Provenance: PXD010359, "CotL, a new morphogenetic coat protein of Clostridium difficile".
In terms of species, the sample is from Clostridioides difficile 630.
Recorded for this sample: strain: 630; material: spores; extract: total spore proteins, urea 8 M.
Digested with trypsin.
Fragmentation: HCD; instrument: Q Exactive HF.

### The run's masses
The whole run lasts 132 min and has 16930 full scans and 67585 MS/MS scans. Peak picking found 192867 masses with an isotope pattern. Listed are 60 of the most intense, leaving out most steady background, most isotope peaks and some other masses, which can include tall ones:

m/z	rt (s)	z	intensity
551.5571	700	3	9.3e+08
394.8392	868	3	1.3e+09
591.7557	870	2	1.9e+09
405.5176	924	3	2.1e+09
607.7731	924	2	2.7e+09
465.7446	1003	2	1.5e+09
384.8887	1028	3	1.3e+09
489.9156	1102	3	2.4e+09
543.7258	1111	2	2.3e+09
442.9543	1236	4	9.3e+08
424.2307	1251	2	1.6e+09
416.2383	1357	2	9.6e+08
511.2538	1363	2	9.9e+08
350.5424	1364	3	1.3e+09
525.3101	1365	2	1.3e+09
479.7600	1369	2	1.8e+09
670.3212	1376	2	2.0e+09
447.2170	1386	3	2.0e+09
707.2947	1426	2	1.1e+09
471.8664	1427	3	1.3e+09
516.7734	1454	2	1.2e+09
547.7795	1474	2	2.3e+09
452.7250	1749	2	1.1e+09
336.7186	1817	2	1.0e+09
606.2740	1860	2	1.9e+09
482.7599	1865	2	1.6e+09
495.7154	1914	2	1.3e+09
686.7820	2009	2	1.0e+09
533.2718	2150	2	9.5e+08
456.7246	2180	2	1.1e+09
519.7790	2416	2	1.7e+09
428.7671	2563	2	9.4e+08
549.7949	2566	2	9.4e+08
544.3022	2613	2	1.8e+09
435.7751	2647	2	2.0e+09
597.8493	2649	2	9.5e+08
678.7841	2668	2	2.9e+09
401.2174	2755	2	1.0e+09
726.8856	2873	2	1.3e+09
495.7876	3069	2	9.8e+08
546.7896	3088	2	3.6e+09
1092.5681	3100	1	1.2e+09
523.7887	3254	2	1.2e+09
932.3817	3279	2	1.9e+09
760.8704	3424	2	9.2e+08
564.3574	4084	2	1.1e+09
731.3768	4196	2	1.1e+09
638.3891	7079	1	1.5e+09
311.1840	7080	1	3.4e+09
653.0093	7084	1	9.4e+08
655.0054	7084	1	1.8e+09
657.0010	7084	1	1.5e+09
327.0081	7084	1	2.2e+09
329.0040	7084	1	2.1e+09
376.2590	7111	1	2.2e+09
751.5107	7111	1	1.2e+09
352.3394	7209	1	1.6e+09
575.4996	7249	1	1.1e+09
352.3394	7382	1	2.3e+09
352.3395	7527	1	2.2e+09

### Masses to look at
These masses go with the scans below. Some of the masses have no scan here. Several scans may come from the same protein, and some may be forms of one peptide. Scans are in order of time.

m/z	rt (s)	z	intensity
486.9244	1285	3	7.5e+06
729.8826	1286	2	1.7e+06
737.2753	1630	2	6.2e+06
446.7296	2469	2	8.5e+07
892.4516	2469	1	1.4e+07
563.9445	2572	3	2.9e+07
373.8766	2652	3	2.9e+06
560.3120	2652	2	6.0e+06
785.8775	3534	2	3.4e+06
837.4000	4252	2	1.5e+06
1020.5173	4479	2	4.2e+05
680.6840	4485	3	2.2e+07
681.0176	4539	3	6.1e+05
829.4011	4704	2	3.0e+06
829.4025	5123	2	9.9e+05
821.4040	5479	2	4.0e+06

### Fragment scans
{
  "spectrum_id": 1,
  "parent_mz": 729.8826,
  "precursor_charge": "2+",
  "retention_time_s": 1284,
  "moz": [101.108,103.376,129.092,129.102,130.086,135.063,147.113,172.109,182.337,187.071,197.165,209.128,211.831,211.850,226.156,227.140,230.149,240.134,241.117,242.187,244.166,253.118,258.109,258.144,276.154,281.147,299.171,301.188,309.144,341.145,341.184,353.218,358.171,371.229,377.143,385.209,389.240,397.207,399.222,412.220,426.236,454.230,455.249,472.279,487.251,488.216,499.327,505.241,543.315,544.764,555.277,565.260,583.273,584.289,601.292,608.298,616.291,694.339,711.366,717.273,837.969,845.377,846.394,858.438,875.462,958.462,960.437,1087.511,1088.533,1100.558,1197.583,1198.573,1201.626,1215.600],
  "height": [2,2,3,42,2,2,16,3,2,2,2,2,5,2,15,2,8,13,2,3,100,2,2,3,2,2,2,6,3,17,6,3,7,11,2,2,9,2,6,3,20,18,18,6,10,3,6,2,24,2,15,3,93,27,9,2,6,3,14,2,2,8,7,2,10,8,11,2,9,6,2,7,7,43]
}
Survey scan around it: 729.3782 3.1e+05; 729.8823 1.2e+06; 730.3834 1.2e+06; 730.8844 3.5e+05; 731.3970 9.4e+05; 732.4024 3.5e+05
Possible identities: {"KEIKNDFPQDPK": "high, 99%"}
From: Pyruvate, phosphate dikinase (ppdK, Q181Z4)
Fragment ions: 147.113 -> y1, 244.166 -> y2, 487.251 -> y4, 846.394 -> y7, 960.437 -> y8, 1088.533 -> y9, 544.764 -> y9^2+, 1201.626 -> y10, 258.144 -> b2, 371.229 -> b3, 499.327 -> b4, 875.462 -> b7, 1100.558 -> b9, 1215.600 -> b10, 608.298 -> b10^2+, 129.102 -> y1-18, 130.086 -> y1-17, 226.156 -> y2-18, 227.140 -> y2-17, 341.184 -> y3-18, 240.134 -> b2-18, 241.117 -> b2-17, 353.218 -> b3-18, 711.366 -> b6-17, 858.438 -> b7-17, 1197.583 -> b10-18, 1198.573 -> b10-17, 101.108 -> a1, 230.149 -> a2, 242.187 -> internal-IK, 341.145 -> internal-PQD, 358.171 -> internal-KND, 377.143 -> internal-NDF, 488.216 -> internal-DFPQ, 505.241 -> internal-KNDF

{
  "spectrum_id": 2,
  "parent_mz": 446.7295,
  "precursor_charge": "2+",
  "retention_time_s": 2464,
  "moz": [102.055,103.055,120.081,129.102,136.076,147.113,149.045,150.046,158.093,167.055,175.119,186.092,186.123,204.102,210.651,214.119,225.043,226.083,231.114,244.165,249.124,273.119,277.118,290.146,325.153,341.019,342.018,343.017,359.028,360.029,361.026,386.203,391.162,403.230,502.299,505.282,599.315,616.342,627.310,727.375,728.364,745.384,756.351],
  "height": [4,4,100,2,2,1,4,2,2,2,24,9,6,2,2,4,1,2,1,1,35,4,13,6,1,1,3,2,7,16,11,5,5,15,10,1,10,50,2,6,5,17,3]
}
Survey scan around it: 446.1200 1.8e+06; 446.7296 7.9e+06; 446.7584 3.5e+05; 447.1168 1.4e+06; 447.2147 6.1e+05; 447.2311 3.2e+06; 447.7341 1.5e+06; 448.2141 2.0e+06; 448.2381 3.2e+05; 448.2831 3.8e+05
Possible identities: {"FENVLDR": "high, 99%"}
From: Pyruvate, phosphate dikinase (ppdK, Q181Z4)
Fragment ions: 175.119 -> y1, 290.146 -> y2, 403.230 -> y3, 502.299 -> y4, 616.342 -> y5, 745.384 -> y6, 277.118 -> b2, 391.162 -> b3, 158.093 -> y1-17, 273.119 -> y2-17, 386.203 -> y3-17, 599.315 -> y5-17, 727.375 -> y6-18, 728.364 -> y6-17, 249.124 -> a2, 186.123 -> internal-NV-28, 214.119 -> internal-NV, 102.055 -> immonium E, 120.081 -> immonium F

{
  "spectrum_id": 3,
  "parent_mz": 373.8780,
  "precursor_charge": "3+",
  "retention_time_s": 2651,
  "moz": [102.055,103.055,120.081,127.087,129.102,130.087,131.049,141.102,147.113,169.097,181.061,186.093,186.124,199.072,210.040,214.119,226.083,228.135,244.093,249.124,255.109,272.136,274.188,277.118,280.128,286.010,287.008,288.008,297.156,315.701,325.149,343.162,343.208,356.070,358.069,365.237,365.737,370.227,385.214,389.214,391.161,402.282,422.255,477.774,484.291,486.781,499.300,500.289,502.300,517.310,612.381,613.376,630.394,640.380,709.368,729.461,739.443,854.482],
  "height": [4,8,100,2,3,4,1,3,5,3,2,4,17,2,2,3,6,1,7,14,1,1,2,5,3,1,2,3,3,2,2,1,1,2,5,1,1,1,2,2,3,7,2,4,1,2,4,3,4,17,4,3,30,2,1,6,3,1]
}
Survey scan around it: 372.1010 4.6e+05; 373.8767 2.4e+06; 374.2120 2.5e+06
Compared with scan 2, the neutral mass is about 227.17 Da heavier. Recurring here: that scan's b2 and b3. Moved by the same mass: scan 2's y1 to 402.282 (y3 here), y2 to 517.310 (y4 here), y3 to 630.394 (y5 here), y4 to 729.461 (y6 here).
Possible identities: {"FENVLDRVK": "high, 99%"}
From: Pyruvate, phosphate dikinase (ppdK, Q181Z4)
Fragment ions: 147.113 -> y1, 402.282 -> y3, 517.310 -> y4, 630.394 -> y5, 315.701 -> y5^2+, 729.461 -> y6, 365.237 -> y6^2+, 422.255 -> y7^2+, 486.781 -> y8^2+, 277.118 -> b2, 391.161 -> b3, 129.102 -> y1-18, 130.087 -> y1-17, 499.300 -> y4-18, 612.381 -> y5-18, 477.774 -> y8-18^2+, 249.124 -> a2, 186.124 -> internal-NV-28, 214.119 -> internal-NV, 226.083 -> internal-EN-18, 244.093 -> internal-EN, 272.136 -> internal-DR, 325.149 -> internal-ENV-18, 343.162 -> internal-ENV, 484.291 -> internal-VLDR, 102.055 -> immonium E, 120.081 -> immonium F

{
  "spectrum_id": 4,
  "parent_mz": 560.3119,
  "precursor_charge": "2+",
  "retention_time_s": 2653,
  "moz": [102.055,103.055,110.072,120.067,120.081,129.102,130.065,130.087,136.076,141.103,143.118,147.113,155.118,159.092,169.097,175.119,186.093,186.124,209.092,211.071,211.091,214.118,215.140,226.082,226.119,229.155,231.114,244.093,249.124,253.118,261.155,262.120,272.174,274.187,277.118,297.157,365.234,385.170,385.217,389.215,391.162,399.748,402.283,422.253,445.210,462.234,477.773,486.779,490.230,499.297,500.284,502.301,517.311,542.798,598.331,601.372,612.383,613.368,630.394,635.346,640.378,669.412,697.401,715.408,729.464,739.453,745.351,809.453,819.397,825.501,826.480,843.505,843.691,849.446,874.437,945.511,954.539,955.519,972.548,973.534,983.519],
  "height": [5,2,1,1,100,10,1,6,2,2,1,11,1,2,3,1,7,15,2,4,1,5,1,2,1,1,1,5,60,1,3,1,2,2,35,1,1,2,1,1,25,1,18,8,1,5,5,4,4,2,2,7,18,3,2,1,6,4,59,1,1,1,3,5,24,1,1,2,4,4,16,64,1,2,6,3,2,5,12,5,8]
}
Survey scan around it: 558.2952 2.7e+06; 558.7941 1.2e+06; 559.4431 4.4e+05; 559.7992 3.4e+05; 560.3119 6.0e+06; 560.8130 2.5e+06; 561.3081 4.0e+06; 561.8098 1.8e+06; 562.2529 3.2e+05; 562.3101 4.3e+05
The same neutral mass as scan 3, in a different charge state and at about the same time. The peaks in common include that scan's y1, y3, y4, y5, y6, y6^2+, y7^2+ and y8^2+.
Possible identities: {"FENVLDRVK": "high, 99%"}
From: Pyruvate, phosphate dikinase (ppdK, Q181Z4)
Fragment ions: 147.113 -> y1, 402.283 -> y3, 517.311 -> y4, 630.394 -> y5, 729.464 -> y6, 365.234 -> y6^2+, 843.505 -> y7, 422.253 -> y7^2+, 972.548 -> y8, 486.779 -> y8^2+, 277.118 -> b2, 391.162 -> b3, 490.230 -> b4, 874.437 -> b7, 129.102 -> y1-18, 130.087 -> y1-17, 229.155 -> y2-17, 499.297 -> y4-18, 500.284 -> y4-17, 612.383 -> y5-18, 613.368 -> y5-17, 825.501 -> y7-18, 826.480 -> y7-17, 954.539 -> y8-18, 955.519 -> y8-17, 477.773 -> y8-18^2+, 249.124 -> a2, 462.234 -> a4, 186.124 -> internal-NV-28, 214.118 -> internal-NV, 226.082 -> internal-EN-18, 244.093 -> internal-EN, 385.217 -> internal-LDR, 102.055 -> immonium E, 120.081 -> immonium F

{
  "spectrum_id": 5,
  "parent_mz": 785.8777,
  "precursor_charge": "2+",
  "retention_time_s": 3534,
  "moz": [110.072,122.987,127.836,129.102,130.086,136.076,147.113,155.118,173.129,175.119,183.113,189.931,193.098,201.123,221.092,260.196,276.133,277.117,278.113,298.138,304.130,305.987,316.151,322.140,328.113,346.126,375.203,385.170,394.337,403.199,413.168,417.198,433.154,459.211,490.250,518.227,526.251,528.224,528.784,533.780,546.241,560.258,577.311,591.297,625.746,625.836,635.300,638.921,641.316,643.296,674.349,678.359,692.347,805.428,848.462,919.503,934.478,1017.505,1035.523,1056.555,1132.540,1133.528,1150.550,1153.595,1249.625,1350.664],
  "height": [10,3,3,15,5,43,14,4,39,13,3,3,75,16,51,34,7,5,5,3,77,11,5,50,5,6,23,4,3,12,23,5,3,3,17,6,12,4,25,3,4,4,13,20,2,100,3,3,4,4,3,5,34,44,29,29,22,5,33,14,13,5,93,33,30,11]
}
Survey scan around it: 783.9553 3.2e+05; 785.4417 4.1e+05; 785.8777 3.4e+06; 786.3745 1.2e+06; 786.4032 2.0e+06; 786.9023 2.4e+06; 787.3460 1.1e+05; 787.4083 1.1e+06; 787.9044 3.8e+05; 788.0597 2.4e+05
Possible identities: {"GYTVDTELTTDDLK": "high, 99%"}
From: Pyruvate, phosphate dikinase (ppdK, Q181Z4)
Fragment ions: 147.113 -> y1, 260.196 -> y2, 490.250 -> y4, 591.297 -> y5, 692.347 -> y6, 805.428 -> y7, 934.478 -> y8, 1035.523 -> y9, 1150.550 -> y10, 1249.625 -> y11, 1350.664 -> y12, 221.092 -> b2, 322.140 -> b3, 129.102 -> y1-18, 130.086 -> y1-17, 1017.505 -> y9-18, 1132.540 -> y10-18, 1133.528 -> y10-17, 304.130 -> b3-18, 403.199 -> b4-18, 518.227 -> b5-18, 193.098 -> a2, 173.129 -> internal-TV-28, 183.113 -> internal-TV-18, 201.123 -> internal-TV, 298.138 -> internal-TVD-18, 316.151 -> internal-TVD, 328.113 -> internal-DTE-18, 346.126 -> internal-DTE, 417.198 -> internal-TVDT, 433.154 -> internal-TTDD, 459.211 -> internal-DTEL, 136.076 -> immonium Y
Probably mixed in: YGTPPHAGLAFGLDR/2 at m/z 786.40, with 175.119 -> y1, 678.359 -> y6, 848.462 -> y8, 919.503 -> y9, 1056.555 -> y10

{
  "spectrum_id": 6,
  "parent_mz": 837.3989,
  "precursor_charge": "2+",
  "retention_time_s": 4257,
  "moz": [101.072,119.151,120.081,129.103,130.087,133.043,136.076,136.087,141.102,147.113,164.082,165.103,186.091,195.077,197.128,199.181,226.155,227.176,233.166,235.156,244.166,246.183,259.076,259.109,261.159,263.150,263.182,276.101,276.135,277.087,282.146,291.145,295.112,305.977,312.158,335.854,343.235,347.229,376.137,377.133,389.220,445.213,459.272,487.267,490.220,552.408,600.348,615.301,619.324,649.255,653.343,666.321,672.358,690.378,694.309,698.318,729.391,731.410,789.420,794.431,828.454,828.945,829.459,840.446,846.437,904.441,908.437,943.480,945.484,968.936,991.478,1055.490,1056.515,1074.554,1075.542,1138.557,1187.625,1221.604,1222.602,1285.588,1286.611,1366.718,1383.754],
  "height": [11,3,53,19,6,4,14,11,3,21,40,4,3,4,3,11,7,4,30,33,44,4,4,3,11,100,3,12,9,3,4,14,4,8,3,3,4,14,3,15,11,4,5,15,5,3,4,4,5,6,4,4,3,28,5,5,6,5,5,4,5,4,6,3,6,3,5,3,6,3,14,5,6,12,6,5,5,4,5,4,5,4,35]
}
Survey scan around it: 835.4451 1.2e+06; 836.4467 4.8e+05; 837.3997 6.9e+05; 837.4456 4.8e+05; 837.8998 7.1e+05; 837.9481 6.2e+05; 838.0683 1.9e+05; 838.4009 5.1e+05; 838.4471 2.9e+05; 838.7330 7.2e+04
Possible identities: {"FIQM[+15.9949]FSDVAM[+15.9949]EVPK": "high, 99%"}
From: Pyruvate, phosphate dikinase (ppdK, Q181Z4)
Fragment ions: 147.113 -> y1, 244.166 -> y2, 343.235 -> y3, 789.420 -> y7, 904.441 -> y8, 991.478 -> y9, 1138.557 -> y10, 1285.588 -> y11, 261.159 -> b2, 389.220 -> b3, 1055.490 -> b9, 129.103 -> y1-18, 130.087 -> y1-17, 226.155 -> y2-18, 840.446 -> y8-64, 1074.554 -> y10-64, 698.318 -> y12-18^2+, 619.324 -> b5-64, 233.166 -> a2, 101.072 -> immonium Q, 120.081 -> immonium F

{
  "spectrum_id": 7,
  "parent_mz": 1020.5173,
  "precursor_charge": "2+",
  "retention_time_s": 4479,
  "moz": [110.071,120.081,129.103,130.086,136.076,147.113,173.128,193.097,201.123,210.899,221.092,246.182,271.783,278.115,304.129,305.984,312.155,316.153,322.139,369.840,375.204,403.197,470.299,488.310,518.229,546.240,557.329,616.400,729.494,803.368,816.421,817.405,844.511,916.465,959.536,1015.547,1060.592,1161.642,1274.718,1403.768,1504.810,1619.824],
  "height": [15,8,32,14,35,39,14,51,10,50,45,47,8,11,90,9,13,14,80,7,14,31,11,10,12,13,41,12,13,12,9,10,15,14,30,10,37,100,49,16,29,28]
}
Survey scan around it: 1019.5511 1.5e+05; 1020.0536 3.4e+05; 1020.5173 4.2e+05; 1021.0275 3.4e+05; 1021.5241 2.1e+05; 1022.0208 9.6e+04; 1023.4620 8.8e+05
Compared with scan 5, the neutral mass is about 469.28 Da heavier. The peaks in common include that scan's b2, b3 and y1. Shifted by that mass: that scan's y4 to 959.536 (y8 here), y5 to 1060.592 (y9 here), y6 to 1161.642 (y10 here), y7 to 1274.718 (y11 here), y8 to 1403.768 (y12 here).
Possible identities: {"GYTVDTELTTDDLKEIVK": "fairly high, 90%"}
From: Pyruvate, phosphate dikinase (ppdK, Q181Z4)
Fragment ions: 147.113 -> y1, 246.182 -> y2, 488.310 -> y4, 616.400 -> y5, 729.494 -> y6, 844.511 -> y7, 959.536 -> y8, 1060.592 -> y9, 1161.642 -> y10, 1274.718 -> y11, 1403.768 -> y12, 1504.810 -> y13, 1619.824 -> y14, 221.092 -> b2, 322.139 -> b3, 129.103 -> y1-18, 130.086 -> y1-17, 470.299 -> y4-18, 304.129 -> b3-18, 403.197 -> b4-18, 518.229 -> b5-18, 193.097 -> a2, 173.128 -> internal-TV-28, 201.123 -> internal-TV, 316.153 -> internal-TVD, 136.076 -> immonium Y

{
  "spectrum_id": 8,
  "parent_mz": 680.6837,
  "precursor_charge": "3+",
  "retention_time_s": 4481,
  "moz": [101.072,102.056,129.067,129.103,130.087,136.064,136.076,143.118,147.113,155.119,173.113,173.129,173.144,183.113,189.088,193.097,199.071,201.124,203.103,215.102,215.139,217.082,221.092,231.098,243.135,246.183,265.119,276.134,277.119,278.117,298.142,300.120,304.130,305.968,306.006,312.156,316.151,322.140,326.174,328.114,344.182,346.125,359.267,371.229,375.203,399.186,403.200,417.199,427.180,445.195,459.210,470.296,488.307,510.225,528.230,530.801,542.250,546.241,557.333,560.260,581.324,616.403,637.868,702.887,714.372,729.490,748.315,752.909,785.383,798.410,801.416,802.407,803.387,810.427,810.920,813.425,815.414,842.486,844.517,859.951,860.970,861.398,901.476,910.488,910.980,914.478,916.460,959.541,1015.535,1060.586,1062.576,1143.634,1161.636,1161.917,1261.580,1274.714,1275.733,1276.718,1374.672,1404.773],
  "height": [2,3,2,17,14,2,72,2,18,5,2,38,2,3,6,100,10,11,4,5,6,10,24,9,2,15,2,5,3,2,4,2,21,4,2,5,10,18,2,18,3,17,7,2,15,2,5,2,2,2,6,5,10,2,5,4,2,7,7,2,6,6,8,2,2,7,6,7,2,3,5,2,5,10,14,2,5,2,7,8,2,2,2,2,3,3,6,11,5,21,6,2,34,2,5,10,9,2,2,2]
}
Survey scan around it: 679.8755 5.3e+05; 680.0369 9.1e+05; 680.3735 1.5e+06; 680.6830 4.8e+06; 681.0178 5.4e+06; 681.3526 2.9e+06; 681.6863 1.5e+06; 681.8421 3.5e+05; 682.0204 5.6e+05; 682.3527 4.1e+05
Same neutral mass as scan 7, at another charge and at about the same time. Shared peaks include that scan's y4, y5, y6, y7, y8, y9, y10 and y11.
Possible identities: {"GYTVDTELTTDDLKEIVK": "high, 99%"}
From: Pyruvate, phosphate dikinase (ppdK, Q181Z4)
Fragment ions: 147.113 -> y1, 246.183 -> y2, 359.267 -> y3, 488.307 -> y4, 616.403 -> y5, 729.490 -> y6, 844.517 -> y7, 959.541 -> y8, 1060.586 -> y9, 530.801 -> y9^2+, 1161.636 -> y10, 581.324 -> y10^2+, 1274.714 -> y11, 637.868 -> y11^2+, 752.909 -> y13^2+, 810.427 -> y14^2+, 859.951 -> y15^2+, 910.488 -> y16^2+, 221.092 -> b2, 322.140 -> b3, 129.103 -> y1-18, 130.087 -> y1-17, 470.296 -> y4-18, 1143.634 -> y10-18, 801.416 -> y14-18^2+, 901.476 -> y16-18^2+, 304.130 -> b3-18, 403.200 -> b4-18, 748.315 -> b7-18, 861.398 -> b8-18, 193.097 -> a2, 173.129 -> internal-TV-28, 183.113 -> internal-TV-18, 189.088 -> internal-DT-28, 199.071 -> internal-DT-18, 201.124 -> internal-TV, 203.103 -> internal-TT, 215.102 -> internal-VD, 215.139 -> internal-LT, 217.082 -> internal-DT, 231.098 -> internal-TE, 243.135 -> internal-EL, 265.119 -> internal-YT, 298.142 -> internal-TVD-18, 316.151 -> internal-TVD, 326.174 -> internal-TEL-18, 328.114 -> internal-DTE-18, 344.182 -> internal-TEL, 346.125 -> internal-DTE, 371.229 -> internal-LKE, 417.199 -> internal-TVDT, 445.195 -> internal-VDTE, 459.210 -> internal-DTEL, 102.056 -> immonium E, 136.076 -> immonium Y

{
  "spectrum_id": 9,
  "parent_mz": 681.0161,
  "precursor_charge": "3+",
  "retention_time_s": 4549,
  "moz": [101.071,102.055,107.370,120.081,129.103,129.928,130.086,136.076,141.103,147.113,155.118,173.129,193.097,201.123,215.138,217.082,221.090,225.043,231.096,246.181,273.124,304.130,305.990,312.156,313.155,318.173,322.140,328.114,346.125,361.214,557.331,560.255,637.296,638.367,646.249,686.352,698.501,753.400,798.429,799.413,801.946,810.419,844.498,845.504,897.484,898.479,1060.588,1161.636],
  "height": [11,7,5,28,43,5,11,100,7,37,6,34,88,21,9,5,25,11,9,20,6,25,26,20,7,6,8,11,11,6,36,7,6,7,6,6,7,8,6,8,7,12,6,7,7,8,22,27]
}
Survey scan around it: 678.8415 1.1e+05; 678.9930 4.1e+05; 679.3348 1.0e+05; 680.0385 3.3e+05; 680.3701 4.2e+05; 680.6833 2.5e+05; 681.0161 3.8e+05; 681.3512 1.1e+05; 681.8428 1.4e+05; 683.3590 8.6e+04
Possible identities: {"GYTVDTELTTDDLKEIVK as its M+1 isotope": "fairly high, 90%"}
From: Pyruvate, phosphate dikinase (ppdK, Q181Z4)
Fragment ions: 147.113 -> y1, 246.181 -> y2, 1060.588 -> y9, 1161.636 -> y10, 810.419 -> y14^2+, 221.090 -> b2, 322.140 -> b3, 129.103 -> y1-18, 130.086 -> y1-17, 304.130 -> b3-18, 193.097 -> a2, 173.129 -> internal-TV-28, 201.123 -> internal-TV, 215.138 -> internal-LT, 217.082 -> internal-DT, 231.096 -> internal-TE, 328.114 -> internal-DTE-18, 346.125 -> internal-DTE, 102.055 -> immonium E, 136.076 -> immonium Y

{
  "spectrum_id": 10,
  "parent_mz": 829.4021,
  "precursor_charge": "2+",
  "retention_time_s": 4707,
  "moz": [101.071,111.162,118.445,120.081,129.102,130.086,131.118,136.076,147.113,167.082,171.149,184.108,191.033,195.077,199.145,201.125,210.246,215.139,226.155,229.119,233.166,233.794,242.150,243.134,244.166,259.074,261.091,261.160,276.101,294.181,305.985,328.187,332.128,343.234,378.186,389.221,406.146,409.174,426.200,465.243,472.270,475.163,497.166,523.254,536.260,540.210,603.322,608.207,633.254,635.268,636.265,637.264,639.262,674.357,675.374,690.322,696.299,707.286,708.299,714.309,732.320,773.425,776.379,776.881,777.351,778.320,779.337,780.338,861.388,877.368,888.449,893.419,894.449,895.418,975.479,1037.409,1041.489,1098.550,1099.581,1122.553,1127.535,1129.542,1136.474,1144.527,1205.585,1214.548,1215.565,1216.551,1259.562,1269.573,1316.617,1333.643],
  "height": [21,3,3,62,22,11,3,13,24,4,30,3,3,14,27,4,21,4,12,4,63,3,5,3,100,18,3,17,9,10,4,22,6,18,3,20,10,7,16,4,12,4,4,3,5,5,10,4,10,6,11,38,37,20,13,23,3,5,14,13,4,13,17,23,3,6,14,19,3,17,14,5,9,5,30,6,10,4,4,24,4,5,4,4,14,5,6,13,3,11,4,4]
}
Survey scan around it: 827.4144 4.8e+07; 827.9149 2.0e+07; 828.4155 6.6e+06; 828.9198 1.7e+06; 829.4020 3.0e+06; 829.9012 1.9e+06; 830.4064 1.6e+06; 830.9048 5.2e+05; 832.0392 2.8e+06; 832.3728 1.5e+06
Compared with scan 6, the neutral mass is about 15.99 Da lighter. Shared peaks include scan 6's b2, b3, y1, y2 and y3. Shifted by that mass: that scan's y7 to 773.425, y8 to 888.449, y9 to 975.479, y10 to 1122.553, y11 to 1269.573.
Possible identities: {"FIQM[+15.9949]FSDVAMEVPK": "high, 99%"}
From: Pyruvate, phosphate dikinase (ppdK, Q181Z4)
Fragment ions: 147.113 -> y1, 244.166 -> y2, 343.234 -> y3, 472.270 -> y4, 603.322 -> y5, 674.357 -> y6, 773.425 -> y7, 888.449 -> y8, 975.479 -> y9, 1122.553 -> y10, 1269.573 -> y11, 261.160 -> b2, 389.221 -> b3, 536.260 -> b4, 129.102 -> y1-18, 130.086 -> y1-17, 226.155 -> y2-18, 1205.585 -> y11-64, 1333.643 -> y12-64, 690.322 -> y12-18^2+, 233.166 -> a2, 201.125 -> internal-EV-28, 229.119 -> internal-EV, 242.150 -> internal-IQ, 261.091 -> internal-ME, 276.101 -> internal-QM[+15.9949], 332.128 -> internal-AME, 101.071 -> immonium Q, 120.081 -> immonium F

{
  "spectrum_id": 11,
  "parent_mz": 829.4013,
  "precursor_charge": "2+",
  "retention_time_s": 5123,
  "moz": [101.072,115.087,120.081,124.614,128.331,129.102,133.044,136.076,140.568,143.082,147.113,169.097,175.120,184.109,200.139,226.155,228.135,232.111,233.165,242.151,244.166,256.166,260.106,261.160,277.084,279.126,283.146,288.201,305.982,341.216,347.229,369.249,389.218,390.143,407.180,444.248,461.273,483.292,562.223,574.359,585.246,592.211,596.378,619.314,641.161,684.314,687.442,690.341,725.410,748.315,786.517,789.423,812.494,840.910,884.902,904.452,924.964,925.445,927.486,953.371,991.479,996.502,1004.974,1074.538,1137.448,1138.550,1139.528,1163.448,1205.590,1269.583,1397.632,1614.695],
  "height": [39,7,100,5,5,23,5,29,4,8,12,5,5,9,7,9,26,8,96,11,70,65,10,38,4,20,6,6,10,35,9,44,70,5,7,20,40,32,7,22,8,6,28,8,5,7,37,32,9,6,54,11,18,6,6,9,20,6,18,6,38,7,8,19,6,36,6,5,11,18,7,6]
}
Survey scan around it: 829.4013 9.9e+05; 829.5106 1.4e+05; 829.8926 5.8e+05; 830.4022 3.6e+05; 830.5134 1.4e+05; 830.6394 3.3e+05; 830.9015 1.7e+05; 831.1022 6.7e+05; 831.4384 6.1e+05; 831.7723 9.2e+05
The same precursor as scan 10, but 7 min later. A modification may sit on another residue here, which would move the fragments between the two sites. Shared peaks include scan 10's b2, b3, y1, y2 and y11.
Possible identities: {"FIQMFSDVAM[+15.9949]EVPK": "high, 99%"}
From: Pyruvate, phosphate dikinase (ppdK, Q181Z4)
Fragment ions: 147.113 -> y1, 244.166 -> y2, 619.314 -> y5, 690.341 -> y6, 789.423 -> y7, 904.452 -> y8, 991.479 -> y9, 1138.550 -> y10, 1269.583 -> y11, 1397.632 -> y12, 261.160 -> b2, 389.218 -> b3, 129.102 -> y1-18, 226.155 -> y2-18, 1205.590 -> y11-64, 233.165 -> a2, 101.072 -> immonium Q, 120.081 -> immonium F

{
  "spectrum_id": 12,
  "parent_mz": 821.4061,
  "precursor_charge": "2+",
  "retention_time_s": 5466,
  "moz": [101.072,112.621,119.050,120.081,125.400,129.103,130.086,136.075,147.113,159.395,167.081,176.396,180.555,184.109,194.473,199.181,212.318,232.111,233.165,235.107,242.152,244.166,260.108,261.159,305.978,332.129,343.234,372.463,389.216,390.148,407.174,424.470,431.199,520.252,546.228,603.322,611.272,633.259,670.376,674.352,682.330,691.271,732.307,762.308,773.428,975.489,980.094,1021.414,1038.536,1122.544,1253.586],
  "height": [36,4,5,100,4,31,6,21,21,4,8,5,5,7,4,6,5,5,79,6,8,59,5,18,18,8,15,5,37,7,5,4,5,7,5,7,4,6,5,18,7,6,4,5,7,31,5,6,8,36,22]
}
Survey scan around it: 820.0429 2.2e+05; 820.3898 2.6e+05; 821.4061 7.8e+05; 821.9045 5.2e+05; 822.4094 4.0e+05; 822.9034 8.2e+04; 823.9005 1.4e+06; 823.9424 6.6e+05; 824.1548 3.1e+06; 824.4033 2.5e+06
Compared with scan 11, this peptide measures about 15.99 Da lighter. The peaks in common include scan 11's b2, b3, y1 and y2. Moved by the same mass: scan 11's y5 to 603.322, y6 to 674.352, y7 to 773.428, y9 to 975.489, y10 to 1122.544.
Possible identities: {"FIQMFSDVAMEVPK": "high, 99%"}
From: Pyruvate, phosphate dikinase (ppdK, Q181Z4)
Fragment ions: 147.113 -> y1, 244.166 -> y2, 343.234 -> y3, 603.322 -> y5, 674.352 -> y6, 773.428 -> y7, 975.489 -> y9, 1122.544 -> y10, 1253.586 -> y11, 261.159 -> b2, 389.216 -> b3, 520.252 -> b4, 129.103 -> y1-18, 130.086 -> y1-17, 682.330 -> y12-18^2+, 233.165 -> a2, 232.111 -> internal-QM-28, 235.107 -> internal-FS, 242.152 -> internal-IQ, 260.108 -> internal-QM, 332.129 -> internal-AME, 407.174 -> internal-QMF, 101.072 -> immonium Q, 120.081 -> immonium F

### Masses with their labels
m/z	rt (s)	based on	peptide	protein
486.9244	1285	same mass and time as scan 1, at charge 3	KEIKNDFPQDPK	ppdK
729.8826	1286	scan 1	KEIKNDFPQDPK	ppdK
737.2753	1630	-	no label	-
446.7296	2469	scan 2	FENVLDR	ppdK
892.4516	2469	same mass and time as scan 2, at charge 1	FENVLDR	ppdK
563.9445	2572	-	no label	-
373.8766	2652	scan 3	FENVLDRVK	ppdK
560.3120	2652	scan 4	FENVLDRVK	ppdK
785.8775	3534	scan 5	GYTVDTELTTDDLK	ppdK
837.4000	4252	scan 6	FIQM[+15.9949]FSDVAM[+15.9949]EVPK	ppdK
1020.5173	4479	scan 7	GYTVDTELTTDDLKEIVK	ppdK
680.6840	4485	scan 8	GYTVDTELTTDDLKEIVK	ppdK
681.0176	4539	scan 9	GYTVDTELTTDDLKEIVK as its M+1 isotope	ppdK
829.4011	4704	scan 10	FIQM[+15.9949]FSDVAMEVPK	ppdK
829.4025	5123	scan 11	FIQMFSDVAM[+15.9949]EVPK	ppdK
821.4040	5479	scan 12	FIQMFSDVAMEVPK	ppdK

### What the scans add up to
- Scans 1, 2, 3, 4, 5, 6, 7, 8, 9, 10, 11 and 12: 6 peptides of Pyruvate, phosphate dikinase (ppdK, Q181Z4). These scans cover residues 137-150, 153-161, 165-182 and 190-201 of its 875 residues.